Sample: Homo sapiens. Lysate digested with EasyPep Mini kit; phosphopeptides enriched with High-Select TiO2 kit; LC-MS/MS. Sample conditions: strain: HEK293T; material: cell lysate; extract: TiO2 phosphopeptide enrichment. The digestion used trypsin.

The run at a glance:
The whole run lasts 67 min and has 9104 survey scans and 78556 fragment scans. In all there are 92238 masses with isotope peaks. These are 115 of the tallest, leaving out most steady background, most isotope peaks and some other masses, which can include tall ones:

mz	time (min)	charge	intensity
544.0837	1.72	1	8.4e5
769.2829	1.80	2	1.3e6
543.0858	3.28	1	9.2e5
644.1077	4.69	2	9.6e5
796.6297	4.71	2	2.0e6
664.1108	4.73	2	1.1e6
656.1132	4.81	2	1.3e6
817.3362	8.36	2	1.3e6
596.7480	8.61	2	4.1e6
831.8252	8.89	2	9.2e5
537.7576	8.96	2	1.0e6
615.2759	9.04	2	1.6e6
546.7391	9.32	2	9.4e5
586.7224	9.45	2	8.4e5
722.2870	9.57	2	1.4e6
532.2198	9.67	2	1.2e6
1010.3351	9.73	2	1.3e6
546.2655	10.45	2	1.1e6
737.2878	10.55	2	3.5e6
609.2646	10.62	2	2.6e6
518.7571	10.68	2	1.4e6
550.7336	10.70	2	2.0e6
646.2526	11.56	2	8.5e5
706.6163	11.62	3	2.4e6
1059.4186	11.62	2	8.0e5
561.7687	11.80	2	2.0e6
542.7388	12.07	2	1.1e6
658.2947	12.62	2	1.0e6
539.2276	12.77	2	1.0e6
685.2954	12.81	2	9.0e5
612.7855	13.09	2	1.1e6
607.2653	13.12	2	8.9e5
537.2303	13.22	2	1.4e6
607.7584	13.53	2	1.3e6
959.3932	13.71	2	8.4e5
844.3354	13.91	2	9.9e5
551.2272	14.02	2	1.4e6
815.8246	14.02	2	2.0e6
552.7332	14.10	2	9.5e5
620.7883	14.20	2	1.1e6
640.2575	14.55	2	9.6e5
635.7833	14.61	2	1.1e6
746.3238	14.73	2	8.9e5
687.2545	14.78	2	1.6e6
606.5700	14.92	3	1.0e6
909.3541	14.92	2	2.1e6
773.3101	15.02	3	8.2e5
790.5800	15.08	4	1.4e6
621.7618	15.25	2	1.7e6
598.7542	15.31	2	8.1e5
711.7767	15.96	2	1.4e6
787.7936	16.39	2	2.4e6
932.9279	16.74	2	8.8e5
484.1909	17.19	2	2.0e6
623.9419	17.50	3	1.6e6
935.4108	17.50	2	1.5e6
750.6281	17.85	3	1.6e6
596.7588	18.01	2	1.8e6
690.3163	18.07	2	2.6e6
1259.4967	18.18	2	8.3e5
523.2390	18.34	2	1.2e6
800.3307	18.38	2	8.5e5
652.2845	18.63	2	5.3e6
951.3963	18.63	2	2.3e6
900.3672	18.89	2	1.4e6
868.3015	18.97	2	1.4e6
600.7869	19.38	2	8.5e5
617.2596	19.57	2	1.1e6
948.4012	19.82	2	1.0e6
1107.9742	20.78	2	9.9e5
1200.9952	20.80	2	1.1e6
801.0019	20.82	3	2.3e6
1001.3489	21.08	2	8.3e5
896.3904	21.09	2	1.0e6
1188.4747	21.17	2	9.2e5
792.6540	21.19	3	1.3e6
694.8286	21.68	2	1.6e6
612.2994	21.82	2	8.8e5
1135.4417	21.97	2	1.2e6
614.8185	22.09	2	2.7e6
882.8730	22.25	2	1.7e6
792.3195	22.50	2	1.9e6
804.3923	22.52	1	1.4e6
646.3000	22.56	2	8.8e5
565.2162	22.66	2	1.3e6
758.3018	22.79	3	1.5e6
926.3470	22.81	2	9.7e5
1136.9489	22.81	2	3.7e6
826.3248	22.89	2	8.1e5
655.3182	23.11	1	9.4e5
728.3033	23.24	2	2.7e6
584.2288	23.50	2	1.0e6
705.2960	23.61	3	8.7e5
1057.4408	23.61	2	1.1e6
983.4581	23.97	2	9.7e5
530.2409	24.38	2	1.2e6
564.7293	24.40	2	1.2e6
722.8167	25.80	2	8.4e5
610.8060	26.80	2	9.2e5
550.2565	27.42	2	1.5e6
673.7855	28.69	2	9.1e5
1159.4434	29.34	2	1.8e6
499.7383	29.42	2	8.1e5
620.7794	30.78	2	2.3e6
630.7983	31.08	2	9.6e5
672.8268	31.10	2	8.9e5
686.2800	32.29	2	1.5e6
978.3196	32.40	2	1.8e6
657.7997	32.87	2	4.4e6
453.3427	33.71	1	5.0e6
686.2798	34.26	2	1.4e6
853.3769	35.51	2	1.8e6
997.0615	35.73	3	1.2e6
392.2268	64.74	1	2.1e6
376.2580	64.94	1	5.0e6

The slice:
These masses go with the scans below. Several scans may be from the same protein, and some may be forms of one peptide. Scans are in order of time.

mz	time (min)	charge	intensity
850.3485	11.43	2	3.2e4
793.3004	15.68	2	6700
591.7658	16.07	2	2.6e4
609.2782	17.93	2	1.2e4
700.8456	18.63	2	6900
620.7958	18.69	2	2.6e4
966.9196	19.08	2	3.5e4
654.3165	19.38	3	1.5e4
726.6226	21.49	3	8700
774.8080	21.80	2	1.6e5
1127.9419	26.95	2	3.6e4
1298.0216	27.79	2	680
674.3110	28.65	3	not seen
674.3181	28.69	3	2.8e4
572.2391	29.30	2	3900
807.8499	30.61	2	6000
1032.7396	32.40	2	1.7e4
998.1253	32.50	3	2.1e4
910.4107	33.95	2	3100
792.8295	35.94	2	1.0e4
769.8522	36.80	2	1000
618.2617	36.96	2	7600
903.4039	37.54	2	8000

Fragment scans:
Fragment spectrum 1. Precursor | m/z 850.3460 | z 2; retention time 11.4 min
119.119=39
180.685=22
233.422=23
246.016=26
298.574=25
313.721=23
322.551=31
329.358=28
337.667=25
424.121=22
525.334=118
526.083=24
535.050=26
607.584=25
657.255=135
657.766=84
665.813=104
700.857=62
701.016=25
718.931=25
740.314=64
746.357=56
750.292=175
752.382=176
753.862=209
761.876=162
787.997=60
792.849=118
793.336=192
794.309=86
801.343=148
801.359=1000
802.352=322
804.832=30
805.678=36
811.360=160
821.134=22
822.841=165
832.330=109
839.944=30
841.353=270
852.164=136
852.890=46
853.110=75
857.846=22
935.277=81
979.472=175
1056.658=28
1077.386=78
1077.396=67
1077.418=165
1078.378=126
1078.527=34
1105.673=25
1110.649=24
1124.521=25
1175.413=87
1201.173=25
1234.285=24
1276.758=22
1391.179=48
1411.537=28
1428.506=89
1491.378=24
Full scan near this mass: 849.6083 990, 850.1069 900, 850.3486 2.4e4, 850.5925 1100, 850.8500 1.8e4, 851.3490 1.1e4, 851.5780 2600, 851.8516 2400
Fragment matches: 525.334 -> y4+, 657.255 -> y10++, 750.292 -> y12++, 740.314 -> b7+, 1428.506 -> b12+, 1077.386 -> b10-H3PO4+, 801.359 -> precursor-H3PO4++, 841.353 -> precursor-H2O++
Candidates: {"LSGEHSES[Phospho]ST[Phospho]PRPR": 0.40, "LSGEHSESS[Phospho]T[Phospho]PRPR": 0.25, "LSGEHSES[Phospho]S[Phospho]TPRPR": 0.15, "LSGEHS[Phospho]ESST[Phospho]PRPR": 0.05}
From: Pogo transposable element with ZNF domain (POGZ, Q7Z3K3)

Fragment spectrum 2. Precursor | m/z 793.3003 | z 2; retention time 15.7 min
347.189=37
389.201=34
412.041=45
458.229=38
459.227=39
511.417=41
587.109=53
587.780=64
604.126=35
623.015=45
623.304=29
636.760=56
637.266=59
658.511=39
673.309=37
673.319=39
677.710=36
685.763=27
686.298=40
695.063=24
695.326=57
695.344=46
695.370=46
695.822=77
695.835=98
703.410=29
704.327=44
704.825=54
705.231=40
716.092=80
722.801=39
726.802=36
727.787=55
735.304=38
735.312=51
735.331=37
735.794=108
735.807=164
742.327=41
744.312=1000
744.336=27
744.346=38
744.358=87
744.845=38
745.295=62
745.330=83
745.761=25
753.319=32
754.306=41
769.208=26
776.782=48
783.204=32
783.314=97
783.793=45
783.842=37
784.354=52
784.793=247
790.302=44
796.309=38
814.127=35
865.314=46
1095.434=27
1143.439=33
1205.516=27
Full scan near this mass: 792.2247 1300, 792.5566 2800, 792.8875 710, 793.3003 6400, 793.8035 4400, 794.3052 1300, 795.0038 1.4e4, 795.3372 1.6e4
Fragment matches: 347.189 -> y3+, 623.304 -> y5+, 790.302 -> y6+, 685.763 -> y10++, 796.309 -> b6+, 458.229 -> y4-H2O+, 636.760 -> y10-H3PO4++, 865.314 -> b7-H3PO4+, 744.312 -> precursor-H3PO4++, 784.793 -> precursor-NH3++, 637.266 -> y10-H3PO4++ M+1
Candidates: {"NTS[Phospho]RQES[Phospho]FEAEK": 0.80, "NT[Phospho]SRQES[Phospho]FEAEK": 0.05}
From: Zinc finger protein 592 (ZNF592, Q92610)

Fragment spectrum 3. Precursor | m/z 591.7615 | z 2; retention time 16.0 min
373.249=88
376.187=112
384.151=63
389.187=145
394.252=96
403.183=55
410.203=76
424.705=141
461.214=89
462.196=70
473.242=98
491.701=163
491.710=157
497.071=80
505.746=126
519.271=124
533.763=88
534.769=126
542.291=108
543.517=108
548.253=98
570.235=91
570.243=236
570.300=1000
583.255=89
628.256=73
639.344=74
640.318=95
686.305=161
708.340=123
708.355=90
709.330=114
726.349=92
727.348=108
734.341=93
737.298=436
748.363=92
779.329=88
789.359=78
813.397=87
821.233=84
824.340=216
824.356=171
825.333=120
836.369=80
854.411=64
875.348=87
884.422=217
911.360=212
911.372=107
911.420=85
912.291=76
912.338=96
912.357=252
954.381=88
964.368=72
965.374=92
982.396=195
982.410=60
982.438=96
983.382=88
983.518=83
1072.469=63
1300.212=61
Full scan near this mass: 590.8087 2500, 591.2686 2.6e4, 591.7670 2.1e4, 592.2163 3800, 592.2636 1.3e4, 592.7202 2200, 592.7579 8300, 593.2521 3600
Fragment matches: 461.214 -> y4+, 824.356 -> y7+, 911.372 -> y8+, 836.369 -> b7+, 875.348 -> b8-H2O+, 583.255 -> precursor-NH3++
Candidates: {"DRSFSENGDR": 0.90}
From: mRNA decay activator protein ZFP36L2 (ZFP36L2, P47974)

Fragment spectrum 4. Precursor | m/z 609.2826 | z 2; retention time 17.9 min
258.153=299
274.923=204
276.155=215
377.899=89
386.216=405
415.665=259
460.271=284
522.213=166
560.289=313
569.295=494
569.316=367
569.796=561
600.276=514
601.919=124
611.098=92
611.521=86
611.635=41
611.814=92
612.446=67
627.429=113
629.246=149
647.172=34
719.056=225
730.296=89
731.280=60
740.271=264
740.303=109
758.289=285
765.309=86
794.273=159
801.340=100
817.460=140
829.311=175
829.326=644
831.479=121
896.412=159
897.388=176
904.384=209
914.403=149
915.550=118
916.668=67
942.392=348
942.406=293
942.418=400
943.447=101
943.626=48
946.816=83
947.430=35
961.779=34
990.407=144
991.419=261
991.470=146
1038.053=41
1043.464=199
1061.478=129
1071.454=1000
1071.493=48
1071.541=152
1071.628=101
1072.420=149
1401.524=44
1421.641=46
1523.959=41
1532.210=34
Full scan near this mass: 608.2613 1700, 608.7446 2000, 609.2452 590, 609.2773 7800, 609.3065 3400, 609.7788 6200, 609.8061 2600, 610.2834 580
Fragment matches: 276.155 -> y2+, 386.216 -> b4+, 629.246 -> b5+, 758.289 -> b6+, 829.326 -> b7+, 942.406 -> b8+, 1071.454 -> b9+, 740.271 -> b6-H2O+, 730.296 -> a6+, 1043.464 -> a9+, 560.289 -> precursor-H3PO4++, 600.276 -> precursor-H2O++
Candidates: {"RASAY[Phospho]EALEK": 0.99}
From: Mitochondrial import receptor subunit TOM34 (TOMM34, Q15785)

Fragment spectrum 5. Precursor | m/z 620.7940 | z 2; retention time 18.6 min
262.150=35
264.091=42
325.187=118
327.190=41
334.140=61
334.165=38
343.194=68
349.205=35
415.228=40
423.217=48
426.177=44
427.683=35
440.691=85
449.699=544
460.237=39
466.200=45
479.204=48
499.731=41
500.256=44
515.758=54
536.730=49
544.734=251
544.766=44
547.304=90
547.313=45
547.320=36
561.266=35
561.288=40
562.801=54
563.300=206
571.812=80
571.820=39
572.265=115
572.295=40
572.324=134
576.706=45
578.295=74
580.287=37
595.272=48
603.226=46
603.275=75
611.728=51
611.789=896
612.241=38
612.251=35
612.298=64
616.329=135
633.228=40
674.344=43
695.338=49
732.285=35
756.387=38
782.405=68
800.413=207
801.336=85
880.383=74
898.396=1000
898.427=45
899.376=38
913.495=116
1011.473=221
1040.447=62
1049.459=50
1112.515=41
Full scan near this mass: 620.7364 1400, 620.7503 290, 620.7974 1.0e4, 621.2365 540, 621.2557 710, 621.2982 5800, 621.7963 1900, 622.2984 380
Fragment matches: 349.205 -> y3+, 547.313 -> y5+, 801.336 -> y7+, 898.396 -> y8+, 449.699 -> y8++, 1011.473 -> y9+, 1112.515 -> y10+, 343.194 -> b3+, 616.329 -> y6-H3PO4+, 800.413 -> y8-H3PO4+, 880.383 -> y8-H2O+, 440.691 -> y8-H2O++, 913.495 -> y9-H3PO4+, 325.187 -> b3-H2O+, 423.217 -> b4-NH3+, 571.812 -> precursor-H3PO4++, 611.789 -> precursor-H2O++
Candidates: {"QTLPSS[Phospho]PTTTK": 0.95}
From: RNA-binding protein Nova-1 (NOVA1, P51513)

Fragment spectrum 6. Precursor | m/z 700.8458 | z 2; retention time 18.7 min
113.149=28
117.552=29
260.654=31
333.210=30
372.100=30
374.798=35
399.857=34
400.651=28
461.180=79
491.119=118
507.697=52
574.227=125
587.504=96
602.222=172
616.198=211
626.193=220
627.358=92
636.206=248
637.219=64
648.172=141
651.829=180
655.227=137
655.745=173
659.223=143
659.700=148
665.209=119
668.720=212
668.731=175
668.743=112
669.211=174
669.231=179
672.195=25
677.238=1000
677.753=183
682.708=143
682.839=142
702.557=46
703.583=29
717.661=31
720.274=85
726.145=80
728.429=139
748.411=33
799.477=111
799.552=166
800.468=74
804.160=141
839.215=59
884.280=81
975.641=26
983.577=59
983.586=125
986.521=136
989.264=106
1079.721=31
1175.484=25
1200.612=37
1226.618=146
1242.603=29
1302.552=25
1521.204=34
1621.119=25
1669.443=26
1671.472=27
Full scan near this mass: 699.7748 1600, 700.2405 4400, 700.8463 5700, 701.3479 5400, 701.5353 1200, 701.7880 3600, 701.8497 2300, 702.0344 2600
Fragment matches: 728.429 -> y7+, 983.586 -> y10+, 1226.618 -> y11+, 602.222 -> b5+, 574.227 -> a5+
Candidates: {"SSY[Phospho]IAASTAKPPK": 0.85, "S[Phospho]SYIAASTAKPPK": 0.05}
From: tRNA (guanine(27)-N(2))-dimethyltransferase (TRMT1L, Q7Z2T5)

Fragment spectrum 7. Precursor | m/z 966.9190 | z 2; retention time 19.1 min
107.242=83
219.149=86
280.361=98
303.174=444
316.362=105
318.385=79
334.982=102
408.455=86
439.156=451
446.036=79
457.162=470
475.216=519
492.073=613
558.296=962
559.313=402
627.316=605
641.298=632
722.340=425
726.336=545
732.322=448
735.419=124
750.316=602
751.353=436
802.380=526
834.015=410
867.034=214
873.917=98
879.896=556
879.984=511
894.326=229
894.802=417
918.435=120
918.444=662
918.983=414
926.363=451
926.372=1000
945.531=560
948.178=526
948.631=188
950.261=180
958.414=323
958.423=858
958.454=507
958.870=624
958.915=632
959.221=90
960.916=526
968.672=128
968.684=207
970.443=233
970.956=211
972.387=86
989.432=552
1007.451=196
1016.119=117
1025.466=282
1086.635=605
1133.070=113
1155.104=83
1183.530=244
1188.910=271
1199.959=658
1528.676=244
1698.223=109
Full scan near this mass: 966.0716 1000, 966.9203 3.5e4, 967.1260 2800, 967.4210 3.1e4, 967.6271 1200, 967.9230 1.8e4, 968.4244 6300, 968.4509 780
Fragment matches: 303.174 -> y2+, 558.296 -> y5+, 926.372 -> y8+, 1183.530 -> y11+, 879.896 -> y18++, 750.316 -> b9+, 1007.451 -> b12+, 627.316 -> y6-H3PO4+, 802.380 -> y17-H3PO4++, 732.322 -> b9-H2O+, 989.432 -> b12-H2O+, 958.414 -> precursor-NH3++
Candidates: {"SSGSSSSGLGTVSNS[Phospho]PASQR": 0.85}
From: Histone lysine demethylase PHF8 (PHF8, Q9UPP1)

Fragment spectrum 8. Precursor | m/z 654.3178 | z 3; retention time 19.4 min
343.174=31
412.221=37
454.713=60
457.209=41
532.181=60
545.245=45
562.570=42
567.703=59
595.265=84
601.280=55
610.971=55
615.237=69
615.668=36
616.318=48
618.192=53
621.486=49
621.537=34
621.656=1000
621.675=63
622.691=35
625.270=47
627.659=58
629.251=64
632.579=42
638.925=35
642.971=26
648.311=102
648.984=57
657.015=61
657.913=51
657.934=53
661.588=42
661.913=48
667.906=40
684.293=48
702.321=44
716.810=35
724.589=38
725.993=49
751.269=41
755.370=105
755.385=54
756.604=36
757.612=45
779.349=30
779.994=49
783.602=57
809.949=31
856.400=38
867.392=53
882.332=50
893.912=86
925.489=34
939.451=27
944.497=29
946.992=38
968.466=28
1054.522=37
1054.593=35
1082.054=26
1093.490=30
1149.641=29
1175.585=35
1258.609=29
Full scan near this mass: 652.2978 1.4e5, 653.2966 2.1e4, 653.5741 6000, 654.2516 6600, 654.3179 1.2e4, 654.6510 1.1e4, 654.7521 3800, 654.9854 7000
Fragment matches: 1093.490 -> y9+, 867.392 -> y15++, 343.174 -> b3+, 755.385 -> b7+, 925.489 -> b9+, 1054.522 -> b10+, 893.912 -> b16++, 595.265 -> y10-NH3++, 621.656 -> precursor-H3PO4+++, 648.311 -> precursor-H2O+++
Candidates: {"RADLNQGIGEPQS[Phospho]PSRR": 0.55, "RADLNQGIGEPQSPS[Phospho]RR": 0.35}
From: EF-hand domain-containing protein D2 (EFHD2, Q96C19)

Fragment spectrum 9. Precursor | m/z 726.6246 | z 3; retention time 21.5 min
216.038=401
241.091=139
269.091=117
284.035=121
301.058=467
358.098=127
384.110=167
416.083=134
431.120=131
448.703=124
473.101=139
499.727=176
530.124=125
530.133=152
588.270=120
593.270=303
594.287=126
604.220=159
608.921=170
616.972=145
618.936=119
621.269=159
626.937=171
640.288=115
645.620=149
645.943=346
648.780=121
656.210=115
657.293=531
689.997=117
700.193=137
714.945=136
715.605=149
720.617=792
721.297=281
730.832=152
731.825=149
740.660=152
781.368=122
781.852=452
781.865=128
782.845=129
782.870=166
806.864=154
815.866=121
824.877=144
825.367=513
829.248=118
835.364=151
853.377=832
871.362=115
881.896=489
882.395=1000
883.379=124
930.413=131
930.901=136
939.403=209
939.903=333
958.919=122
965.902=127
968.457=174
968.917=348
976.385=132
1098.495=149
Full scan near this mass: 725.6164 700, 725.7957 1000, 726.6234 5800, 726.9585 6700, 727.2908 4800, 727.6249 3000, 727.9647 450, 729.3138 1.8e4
Fragment matches: 448.703 -> y7++, 1098.495 -> y9+, 593.270 -> y10++, 657.293 -> y11++, 730.832 -> y12++, 781.368 -> y13++, 824.877 -> y14++, 853.377 -> y15++, 881.896 -> y16++, 939.403 -> y17++, 301.058 -> b2+, 416.083 -> b3+, 473.101 -> b4+, 530.124 -> b5+, 648.780 -> y11-NH3++, 815.866 -> y14-H2O++, 930.413 -> y17-H2O++, 930.901 -> y17-NH3++, 958.919 -> y18-H2O++, 700.193 -> b7-H2O+, 216.038 -> a1+, 720.617 -> precursor-H2O+++, 781.865 -> y13++ M+1, 882.395 -> y16++ M+1, 939.903 -> y17++ M+1
Candidates: {"Y[Phospho]GDGGSTFQSTTGHC[Carbamidomethyl]VHMR": 0.99}
From: Heterogeneous nuclear ribonucleoprotein H (HNRNPH1, P31943)

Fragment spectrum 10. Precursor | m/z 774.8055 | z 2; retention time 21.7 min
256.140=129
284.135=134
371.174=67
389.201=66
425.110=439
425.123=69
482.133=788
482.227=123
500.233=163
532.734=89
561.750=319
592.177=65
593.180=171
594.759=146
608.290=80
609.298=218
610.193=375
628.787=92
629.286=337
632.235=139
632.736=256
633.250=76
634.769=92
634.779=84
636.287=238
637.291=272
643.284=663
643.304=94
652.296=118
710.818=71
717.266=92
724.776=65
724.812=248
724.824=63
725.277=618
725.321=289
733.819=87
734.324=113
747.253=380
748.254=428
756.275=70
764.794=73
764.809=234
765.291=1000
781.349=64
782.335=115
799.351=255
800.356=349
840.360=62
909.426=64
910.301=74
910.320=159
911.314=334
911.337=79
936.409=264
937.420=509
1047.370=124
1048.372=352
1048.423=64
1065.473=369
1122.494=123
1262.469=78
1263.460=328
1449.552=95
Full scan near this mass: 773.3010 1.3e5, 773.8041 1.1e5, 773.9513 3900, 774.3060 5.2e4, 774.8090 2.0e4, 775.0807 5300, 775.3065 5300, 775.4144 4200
Fragment matches: none made
Candidates: not identified

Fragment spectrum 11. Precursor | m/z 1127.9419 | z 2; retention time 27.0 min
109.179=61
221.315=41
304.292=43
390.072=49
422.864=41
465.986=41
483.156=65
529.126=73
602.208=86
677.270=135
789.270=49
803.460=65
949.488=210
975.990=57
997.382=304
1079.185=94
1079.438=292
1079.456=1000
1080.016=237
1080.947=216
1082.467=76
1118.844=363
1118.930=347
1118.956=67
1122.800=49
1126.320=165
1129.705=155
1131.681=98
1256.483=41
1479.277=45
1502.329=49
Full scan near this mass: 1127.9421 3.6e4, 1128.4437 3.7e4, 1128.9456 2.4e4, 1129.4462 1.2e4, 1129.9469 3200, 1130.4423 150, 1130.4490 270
Fragment matches: none made
Candidates: unidentified

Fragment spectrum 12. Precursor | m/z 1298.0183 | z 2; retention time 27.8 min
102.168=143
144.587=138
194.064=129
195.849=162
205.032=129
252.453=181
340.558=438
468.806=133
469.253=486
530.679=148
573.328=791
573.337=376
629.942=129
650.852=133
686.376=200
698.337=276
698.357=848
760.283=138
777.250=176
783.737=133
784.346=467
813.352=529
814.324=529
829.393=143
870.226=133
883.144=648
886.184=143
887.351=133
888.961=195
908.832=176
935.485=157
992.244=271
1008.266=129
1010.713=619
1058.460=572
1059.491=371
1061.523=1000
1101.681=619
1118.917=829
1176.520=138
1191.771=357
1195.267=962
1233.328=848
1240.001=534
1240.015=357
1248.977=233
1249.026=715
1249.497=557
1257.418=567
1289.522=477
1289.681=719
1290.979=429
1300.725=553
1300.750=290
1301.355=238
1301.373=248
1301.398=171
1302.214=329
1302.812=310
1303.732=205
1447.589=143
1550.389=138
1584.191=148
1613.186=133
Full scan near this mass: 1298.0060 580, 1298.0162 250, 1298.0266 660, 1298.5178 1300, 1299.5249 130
Fragment matches: 573.337 -> y5+, 698.337 -> b7+, 813.352 -> b8+, 1058.460 -> b11+, 760.283 -> y13-H2O++, 1249.026 -> precursor-H3PO4++, 1289.522 -> precursor-NH3++
Candidates: {"HTGMASIDSSAPETTSDS[Phospho]S[Phospho]PTLSR": 0.25, "HTGMASIDSSAPETTS[Phospho]DSS[Phospho]PTLSR": 0.20}
From: Zinc finger SWIM domain-containing protein 8 (ZSWIM8, A7E2V4), if the peptide is right

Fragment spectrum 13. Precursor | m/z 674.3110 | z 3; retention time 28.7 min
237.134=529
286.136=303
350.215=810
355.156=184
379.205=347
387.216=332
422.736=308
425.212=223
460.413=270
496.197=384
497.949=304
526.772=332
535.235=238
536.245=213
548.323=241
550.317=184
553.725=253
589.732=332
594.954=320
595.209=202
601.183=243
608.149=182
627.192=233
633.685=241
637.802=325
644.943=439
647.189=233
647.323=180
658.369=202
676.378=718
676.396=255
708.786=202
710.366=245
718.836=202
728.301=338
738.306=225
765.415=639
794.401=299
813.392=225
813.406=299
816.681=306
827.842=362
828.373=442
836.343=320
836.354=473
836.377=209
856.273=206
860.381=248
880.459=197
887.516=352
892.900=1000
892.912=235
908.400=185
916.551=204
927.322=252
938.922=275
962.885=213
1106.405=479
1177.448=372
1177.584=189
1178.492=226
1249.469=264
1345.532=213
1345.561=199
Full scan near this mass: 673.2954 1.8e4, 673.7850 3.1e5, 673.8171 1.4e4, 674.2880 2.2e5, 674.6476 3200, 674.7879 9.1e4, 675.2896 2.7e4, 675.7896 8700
Fragment matches: 647.323 -> y5+, 496.197 -> y7++, 1106.405 -> y8+, 1177.448 -> y9+, 1345.532 -> y11+, 836.354 -> y14++, 892.900 -> y15++, 237.134 -> b2+, 350.215 -> b3+, 548.323 -> b5+, 676.378 -> b6+, 387.216 -> b7++, 422.736 -> b8++, 728.301 -> y12-H2O++, 827.842 -> y14-NH3++, 658.369 -> b6-H2O+, 860.381 -> b15-H2O++
Candidates: {"VHLPTQPAADTY[Phospho]SEFHK": 0.99}
From: BCL-6 corepressor (BCOR, Q6W2J9)

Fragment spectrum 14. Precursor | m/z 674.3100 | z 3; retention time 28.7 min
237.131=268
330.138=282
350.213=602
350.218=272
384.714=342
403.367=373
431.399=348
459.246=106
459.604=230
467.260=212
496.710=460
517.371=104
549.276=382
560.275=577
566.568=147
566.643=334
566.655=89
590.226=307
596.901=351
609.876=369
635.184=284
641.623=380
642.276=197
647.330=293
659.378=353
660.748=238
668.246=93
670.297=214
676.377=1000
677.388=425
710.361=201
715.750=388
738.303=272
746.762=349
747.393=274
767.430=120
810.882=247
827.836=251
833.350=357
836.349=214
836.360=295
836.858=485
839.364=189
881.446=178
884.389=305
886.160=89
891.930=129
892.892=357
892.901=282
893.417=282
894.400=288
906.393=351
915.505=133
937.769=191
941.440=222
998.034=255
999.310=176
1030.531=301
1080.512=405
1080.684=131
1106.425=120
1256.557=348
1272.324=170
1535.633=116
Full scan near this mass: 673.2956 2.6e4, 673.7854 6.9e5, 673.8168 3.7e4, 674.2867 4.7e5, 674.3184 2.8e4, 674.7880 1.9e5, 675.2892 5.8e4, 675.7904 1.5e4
The same precursor as scan 13 and at about the same time. A modification may sit on another residue here, which would move the fragments between the two sites. Shared peaks include scan 13's b2+, b3+, b6+, y8+, y14++ and y15++.
Fragment matches: 560.275 -> y4+, 1106.425 -> y8+, 836.360 -> y14++, 892.901 -> y15++, 237.131 -> b2+, 350.218 -> b3+, 676.377 -> b6+, 915.505 -> b9+, 1030.531 -> b10+, 893.417 -> y7-H3PO4+, 827.836 -> y14-NH3++, 884.389 -> y15-NH3++, 836.858 -> y14++ M+1
Candidates: {"VHLPTQPAADTYS[Phospho]EFHK": 0.55, "VHLPTQPAADTY[Phospho]SEFHK": 0.30, "VHLPTQPAADT[Phospho]YSEFHK": 0.05}
From: BCL-6 corepressor (BCOR, Q6W2J9)

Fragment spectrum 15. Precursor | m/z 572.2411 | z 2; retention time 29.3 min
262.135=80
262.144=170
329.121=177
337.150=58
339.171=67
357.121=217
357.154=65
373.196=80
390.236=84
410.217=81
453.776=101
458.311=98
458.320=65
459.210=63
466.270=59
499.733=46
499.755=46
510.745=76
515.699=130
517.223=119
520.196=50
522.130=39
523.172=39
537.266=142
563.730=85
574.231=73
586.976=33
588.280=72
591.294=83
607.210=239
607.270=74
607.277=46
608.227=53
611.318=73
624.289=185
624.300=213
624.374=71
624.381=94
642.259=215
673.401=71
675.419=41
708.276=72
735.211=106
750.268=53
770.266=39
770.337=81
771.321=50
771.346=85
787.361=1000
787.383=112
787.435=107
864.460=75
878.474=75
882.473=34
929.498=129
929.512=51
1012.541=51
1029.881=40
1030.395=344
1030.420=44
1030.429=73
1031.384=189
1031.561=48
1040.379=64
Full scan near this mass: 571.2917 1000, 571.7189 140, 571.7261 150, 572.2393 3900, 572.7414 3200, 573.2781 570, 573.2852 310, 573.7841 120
Fragment matches: 262.144 -> y2+, 537.266 -> y4+, 624.300 -> y5+, 787.361 -> y6+, 1030.395 -> y7+, 515.699 -> y7++, 357.121 -> b2+, 607.210 -> b4+, 607.270 -> y5-NH3+, 770.337 -> y6-NH3+, 563.730 -> precursor-NH3++
Candidates: {"LY[Phospho]YSFQDK": 0.99}
From: Serine/threonine-protein kinase LATS1 (LATS1, O95835) (or a close relative)

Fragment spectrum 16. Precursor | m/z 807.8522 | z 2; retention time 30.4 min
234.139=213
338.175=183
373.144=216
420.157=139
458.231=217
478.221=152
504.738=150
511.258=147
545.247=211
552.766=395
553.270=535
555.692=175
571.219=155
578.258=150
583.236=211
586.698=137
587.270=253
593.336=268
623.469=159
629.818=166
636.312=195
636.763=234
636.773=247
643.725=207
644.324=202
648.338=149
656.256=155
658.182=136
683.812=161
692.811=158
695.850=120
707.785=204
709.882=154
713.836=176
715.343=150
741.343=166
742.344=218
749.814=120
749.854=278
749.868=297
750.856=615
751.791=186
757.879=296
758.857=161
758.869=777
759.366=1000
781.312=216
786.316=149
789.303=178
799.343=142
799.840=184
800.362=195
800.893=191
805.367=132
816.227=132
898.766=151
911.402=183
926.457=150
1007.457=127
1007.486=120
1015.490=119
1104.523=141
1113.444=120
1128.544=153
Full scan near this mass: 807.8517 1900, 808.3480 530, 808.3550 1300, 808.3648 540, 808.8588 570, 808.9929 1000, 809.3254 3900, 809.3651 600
Fragment matches: 1007.486 -> y9+, 1104.523 -> y10+, 552.766 -> y10++, 692.811 -> y12++, 587.270 -> y11-H3PO4++, 683.812 -> y12-H2O++, 758.869 -> precursor-H3PO4++, 799.343 -> precursor-NH3++, 553.270 -> y10++ M+1, 759.366 -> precursor-H3PO4++ M+1, 799.840 -> precursor-NH3++ M+1
Candidates: {"ETLS[Phospho]PPGNGC[Carbamidomethyl]AIYR": 0.85}
From: BCL-6 corepressor (BCOR, Q6W2J9)

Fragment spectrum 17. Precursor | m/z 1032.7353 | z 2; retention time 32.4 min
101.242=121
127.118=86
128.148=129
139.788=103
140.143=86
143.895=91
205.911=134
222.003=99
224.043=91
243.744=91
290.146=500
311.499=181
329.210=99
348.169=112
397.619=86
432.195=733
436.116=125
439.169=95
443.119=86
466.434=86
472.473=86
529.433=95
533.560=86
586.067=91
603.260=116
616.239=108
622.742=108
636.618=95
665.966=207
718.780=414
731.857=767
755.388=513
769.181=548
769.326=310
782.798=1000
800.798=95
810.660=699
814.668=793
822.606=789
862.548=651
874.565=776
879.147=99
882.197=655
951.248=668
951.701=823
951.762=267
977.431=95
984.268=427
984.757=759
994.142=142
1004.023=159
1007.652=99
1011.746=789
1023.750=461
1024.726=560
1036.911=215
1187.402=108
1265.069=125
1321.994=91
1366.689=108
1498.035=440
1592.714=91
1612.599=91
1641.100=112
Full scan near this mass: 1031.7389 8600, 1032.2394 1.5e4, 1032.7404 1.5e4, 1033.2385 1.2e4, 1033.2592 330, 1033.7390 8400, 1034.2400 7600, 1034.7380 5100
Fragment matches: none made
Candidates: unidentified

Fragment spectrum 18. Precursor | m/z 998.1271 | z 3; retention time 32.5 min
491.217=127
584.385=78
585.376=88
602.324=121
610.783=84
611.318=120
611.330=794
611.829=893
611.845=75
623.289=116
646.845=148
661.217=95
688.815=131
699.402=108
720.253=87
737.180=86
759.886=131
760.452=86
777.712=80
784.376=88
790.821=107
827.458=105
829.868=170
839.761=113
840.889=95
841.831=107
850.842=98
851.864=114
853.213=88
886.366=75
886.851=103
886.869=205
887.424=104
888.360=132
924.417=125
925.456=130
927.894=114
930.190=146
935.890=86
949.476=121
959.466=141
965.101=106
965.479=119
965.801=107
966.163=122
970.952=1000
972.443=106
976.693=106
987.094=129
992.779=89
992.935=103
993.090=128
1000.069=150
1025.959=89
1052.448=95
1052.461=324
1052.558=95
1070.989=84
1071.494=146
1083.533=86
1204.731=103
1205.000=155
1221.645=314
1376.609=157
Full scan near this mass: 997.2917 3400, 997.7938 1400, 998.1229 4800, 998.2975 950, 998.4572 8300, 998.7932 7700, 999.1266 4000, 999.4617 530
Fragment matches: 584.385 -> y5+, 699.402 -> y6+, 827.458 -> y7+, 1221.645 -> y11+, 611.330 -> y11++, 646.845 -> y12++, 759.886 -> y14++, 970.952 -> y18++, 924.417 -> b9+, 491.217 -> b10++, 1052.461 -> b11+, 610.783 -> b13++, 850.842 -> b17++, 886.366 -> b18++, 1205.000 -> b24++, 602.324 -> y11-H2O++, 1025.959 -> y20-H2O++, 1376.609 -> b15-H3PO4+, 688.815 -> b15-H3PO4++, 841.831 -> b17-H2O++, 965.479 -> precursor-H3PO4+++, 611.829 -> y11++ M+1
Candidates: {"SHVEDGDIAGAPASS[Phospho]PEAPPAEQDPVQLK": 0.65, "SHVEDGDIAGAPAS[Phospho]SPEAPPAEQDPVQLK": 0.20}
From: Ribosome-binding protein 1 (RRBP1, Q9P2E9)

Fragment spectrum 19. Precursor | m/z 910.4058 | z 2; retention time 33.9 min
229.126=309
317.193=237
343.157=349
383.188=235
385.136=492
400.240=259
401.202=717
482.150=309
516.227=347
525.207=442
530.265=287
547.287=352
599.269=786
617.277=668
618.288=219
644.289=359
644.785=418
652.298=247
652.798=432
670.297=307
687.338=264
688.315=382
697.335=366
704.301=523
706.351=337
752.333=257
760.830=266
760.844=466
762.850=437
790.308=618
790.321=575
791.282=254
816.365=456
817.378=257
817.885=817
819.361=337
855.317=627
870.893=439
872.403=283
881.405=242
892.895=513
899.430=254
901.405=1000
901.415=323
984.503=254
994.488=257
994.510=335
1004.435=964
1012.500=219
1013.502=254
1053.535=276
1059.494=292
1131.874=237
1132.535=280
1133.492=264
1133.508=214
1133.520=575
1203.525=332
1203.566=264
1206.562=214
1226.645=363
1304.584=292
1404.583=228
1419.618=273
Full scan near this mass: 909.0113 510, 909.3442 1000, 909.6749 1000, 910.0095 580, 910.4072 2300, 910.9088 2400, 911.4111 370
Fragment matches: 317.193 -> y3+, 547.287 -> y5+, 790.308 -> y6+, 1004.435 -> y8+, 1203.525 -> y10+, 1304.584 -> y11+, 652.798 -> y11++, 1419.618 -> y12+, 760.830 -> y13++, 817.378 -> y14++, 401.202 -> b4+, 516.227 -> b5+, 617.277 -> b6+, 688.315 -> b7+, 816.365 -> b8+, 229.126 -> y2-NH3+, 530.265 -> y5-NH3+, 644.289 -> y11-NH3++, 752.333 -> y13-NH3++, 383.188 -> b4-H2O+, 599.269 -> b6-H2O+, 670.297 -> b7-H2O+, 1012.500 -> b10-H2O+, 901.405 -> precursor-H2O++, 644.785 -> y11-NH3++ M+1, 1013.502 -> b10-H2O+ M+1
Candidates: {"EGITDTAQTIY[Phospho]ETAAR": 0.99}
From: Autophagy-related protein 2 homolog B (ATG2B, Q96BY7)

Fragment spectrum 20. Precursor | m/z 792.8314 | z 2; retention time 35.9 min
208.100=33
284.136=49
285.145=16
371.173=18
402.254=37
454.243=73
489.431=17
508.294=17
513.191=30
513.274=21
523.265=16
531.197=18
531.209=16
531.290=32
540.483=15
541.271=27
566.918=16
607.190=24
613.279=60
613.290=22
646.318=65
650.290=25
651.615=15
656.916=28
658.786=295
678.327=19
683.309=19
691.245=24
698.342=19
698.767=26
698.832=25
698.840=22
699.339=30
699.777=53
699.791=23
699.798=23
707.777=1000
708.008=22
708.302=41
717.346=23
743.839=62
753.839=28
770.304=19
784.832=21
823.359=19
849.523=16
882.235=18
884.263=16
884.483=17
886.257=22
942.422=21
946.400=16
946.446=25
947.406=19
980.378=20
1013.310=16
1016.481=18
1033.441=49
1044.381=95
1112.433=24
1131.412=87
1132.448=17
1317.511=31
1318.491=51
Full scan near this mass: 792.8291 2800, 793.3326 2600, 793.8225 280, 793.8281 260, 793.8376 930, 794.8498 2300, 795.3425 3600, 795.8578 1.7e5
Fragment matches: 531.290 -> y4+, 646.318 -> y5+, 717.346 -> y6+, 1044.381 -> y8+, 1131.412 -> y9+, 1317.511 -> y10+, 707.777 -> y11++, 454.243 -> b4+, 541.271 -> b5+, 513.274 -> y4-H2O+, 699.339 -> y6-H2O+, 946.400 -> y8-H3PO4+, 1033.441 -> y9-H3PO4+, 658.786 -> y11-H3PO4++, 698.767 -> y11-H2O++, 523.265 -> b5-H2O+, 683.309 -> b6-H2O+, 743.839 -> precursor-H3PO4++, 371.173 -> int(PWS), 531.197 -> int(PWSC[Carbamidomethyl]), 947.406 -> y8-H3PO4+ M+1
Candidates: {"GLPWSC[Carbamidomethyl]S[Phospho]ADEVQR": 0.98}
From: Heterogeneous nuclear ribonucleoprotein H (HNRNPH1, P31943)

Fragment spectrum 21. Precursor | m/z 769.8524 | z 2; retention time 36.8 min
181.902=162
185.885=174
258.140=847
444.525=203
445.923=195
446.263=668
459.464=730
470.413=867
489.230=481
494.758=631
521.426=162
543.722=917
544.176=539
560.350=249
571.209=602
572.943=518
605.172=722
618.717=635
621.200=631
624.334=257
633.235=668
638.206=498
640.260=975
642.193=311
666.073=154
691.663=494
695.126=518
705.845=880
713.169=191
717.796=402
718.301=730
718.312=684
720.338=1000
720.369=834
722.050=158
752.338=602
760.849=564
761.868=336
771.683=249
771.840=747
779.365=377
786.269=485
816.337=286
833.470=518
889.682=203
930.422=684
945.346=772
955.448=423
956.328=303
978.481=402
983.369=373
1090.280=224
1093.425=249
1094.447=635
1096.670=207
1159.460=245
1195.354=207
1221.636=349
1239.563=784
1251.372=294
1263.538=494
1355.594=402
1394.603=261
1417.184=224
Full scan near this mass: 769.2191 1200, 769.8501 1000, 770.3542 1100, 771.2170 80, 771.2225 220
Fragment matches: 446.263 -> y4+, 544.176 -> b4+, 1093.425 -> b8+, 1263.538 -> b10+, 258.140 -> y2-H2O+, 978.481 -> y8-NH3+, 760.849 -> precursor-H2O++
Candidates: {"GKDY[Phospho]YC[Carbamidomethyl]ILGIEK": 0.85, "GKDYY[Phospho]C[Carbamidomethyl]ILGIEK": 0.05}
From: DnaJ homolog subfamily B member 4 (DNAJB4, Q9UDY4)

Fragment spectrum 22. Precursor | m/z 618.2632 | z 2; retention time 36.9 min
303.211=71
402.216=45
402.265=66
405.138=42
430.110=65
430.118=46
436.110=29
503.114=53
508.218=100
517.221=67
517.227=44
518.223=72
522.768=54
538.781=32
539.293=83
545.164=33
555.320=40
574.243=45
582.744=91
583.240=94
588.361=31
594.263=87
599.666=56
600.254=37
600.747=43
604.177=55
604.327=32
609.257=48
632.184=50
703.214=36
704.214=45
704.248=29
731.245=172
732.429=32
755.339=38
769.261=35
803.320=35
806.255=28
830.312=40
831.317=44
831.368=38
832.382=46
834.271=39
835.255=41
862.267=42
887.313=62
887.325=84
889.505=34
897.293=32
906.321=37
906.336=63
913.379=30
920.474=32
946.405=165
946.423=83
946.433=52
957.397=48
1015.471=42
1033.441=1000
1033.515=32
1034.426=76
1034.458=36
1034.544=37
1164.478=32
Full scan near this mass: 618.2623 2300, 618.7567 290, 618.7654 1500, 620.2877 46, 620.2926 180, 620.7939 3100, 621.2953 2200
Fragment matches: 402.265 -> y4+, 588.361 -> y5+, 831.368 -> y6+, 946.405 -> y7+, 1033.441 -> y8+, 517.221 -> y8++, 1164.478 -> y9+, 582.744 -> y9++, 405.138 -> b4+, 508.218 -> y8-H2O++, 609.257 -> precursor-H2O++
Candidates: {"AMSDY[Phospho]WVVGK": 0.99}
From: Vacuolar fusion protein CCZ1 homolog (CCZ1, P86791)

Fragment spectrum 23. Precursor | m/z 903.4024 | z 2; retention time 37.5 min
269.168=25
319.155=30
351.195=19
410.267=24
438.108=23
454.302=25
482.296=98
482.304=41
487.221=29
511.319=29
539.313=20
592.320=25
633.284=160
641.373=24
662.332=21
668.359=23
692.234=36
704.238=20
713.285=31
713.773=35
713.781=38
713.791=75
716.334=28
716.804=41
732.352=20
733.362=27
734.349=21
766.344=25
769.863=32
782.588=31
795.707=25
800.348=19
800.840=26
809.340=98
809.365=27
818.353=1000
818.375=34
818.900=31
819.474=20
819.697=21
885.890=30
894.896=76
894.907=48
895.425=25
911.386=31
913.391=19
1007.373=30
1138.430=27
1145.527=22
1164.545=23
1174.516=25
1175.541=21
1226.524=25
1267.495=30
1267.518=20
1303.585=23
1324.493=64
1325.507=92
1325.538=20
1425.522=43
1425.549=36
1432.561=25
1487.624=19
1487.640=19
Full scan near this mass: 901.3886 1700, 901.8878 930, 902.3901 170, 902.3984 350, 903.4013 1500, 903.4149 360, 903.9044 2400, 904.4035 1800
Fragment matches: 319.155 -> y3+, 633.284 -> y6+, 732.352 -> y7+, 895.425 -> y8+, 1138.430 -> y9+, 1267.495 -> y10+, 1324.493 -> y11+, 1425.549 -> y12+, 713.285 -> y12++, 818.353 -> y14++, 482.296 -> b5+, 539.313 -> b6+, 668.359 -> b7+, 911.386 -> b8+, 1487.640 -> b13+, 487.221 -> y5-NH3+, 809.340 -> y14-H2O++, 454.302 -> a5+, 511.319 -> a6+, 894.896 -> precursor-NH3++, 713.781 -> y12++ M+1, 1325.507 -> y11+ M+1
Candidates: {"GLPLTGEY[Phospho]YVENADGK": 0.99}
From: BCL-6 corepressor (BCOR, Q6W2J9)

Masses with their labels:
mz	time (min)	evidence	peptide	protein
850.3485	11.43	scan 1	LSGEHSES[Phospho]ST[Phospho]PRPR (site uncertain)	POGZ
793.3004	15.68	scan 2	NTS[Phospho]RQES[Phospho]FEAEK (site uncertain)	ZNF592
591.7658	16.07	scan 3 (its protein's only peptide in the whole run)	DRSFSENGDR	ZFP36L2 (rests on one peptide)
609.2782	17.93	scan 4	RASAY[Phospho]EALEK	TOMM34
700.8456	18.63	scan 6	SSY[Phospho]IAASTAKPPK (site uncertain)	TRMT1L
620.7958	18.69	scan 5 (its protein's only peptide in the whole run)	QTLPSS[Phospho]PTTTK	NOVA1 (rests on one peptide)
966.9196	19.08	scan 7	SSGSSSSGLGTVSNS[Phospho]PASQR	PHF8
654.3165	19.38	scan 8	RADLNQGIGEPQS[Phospho]PSRR (site uncertain)	EFHD2
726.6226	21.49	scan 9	Y[Phospho]GDGGSTFQSTTGHC[Carbamidomethyl]VHMR	HNRNPH1
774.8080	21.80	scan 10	unknown	-
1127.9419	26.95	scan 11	unknown	-
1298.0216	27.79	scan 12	HTGMASIDSSAPETTSDS[Phospho]S[Phospho]PTLSR (only a guess)	ZSWIM8, if the peptide is right
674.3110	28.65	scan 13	VHLPTQPAADTY[Phospho]SEFHK	BCOR
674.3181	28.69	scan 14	VHLPTQPAADTYS[Phospho]EFHK (site uncertain)	BCOR
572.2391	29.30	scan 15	LY[Phospho]YSFQDK	LATS1 (or a close relative)
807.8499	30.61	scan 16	ETLS[Phospho]PPGNGC[Carbamidomethyl]AIYR	BCOR
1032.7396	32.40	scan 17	unknown	-
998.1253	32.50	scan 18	SHVEDGDIAGAPASS[Phospho]PEAPPAEQDPVQLK (site uncertain)	RRBP1
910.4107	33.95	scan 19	EGITDTAQTIY[Phospho]ETAAR	ATG2B
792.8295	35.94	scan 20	GLPWSC[Carbamidomethyl]S[Phospho]ADEVQR	HNRNPH1
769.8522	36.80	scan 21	GKDY[Phospho]YC[Carbamidomethyl]ILGIEK (site uncertain)	DNAJB4
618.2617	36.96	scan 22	AMSDY[Phospho]WVVGK	CCZ1
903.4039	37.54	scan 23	GLPLTGEY[Phospho]YVENADGK	BCOR

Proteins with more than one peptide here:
- Scans 9 and 20: 2 peptides of Heterogeneous nuclear ribonucleoprotein H (HNRNPH1, P31943). These scans cover residues 17-29 and 276-294 of its 449 residues.
- Scans 13, 14, 16 and 23: 3 peptides of BCL-6 corepressor (BCOR, Q6W2J9). These scans cover residues 343-359, 485-498 and 1376-1391 of its 1755 residues.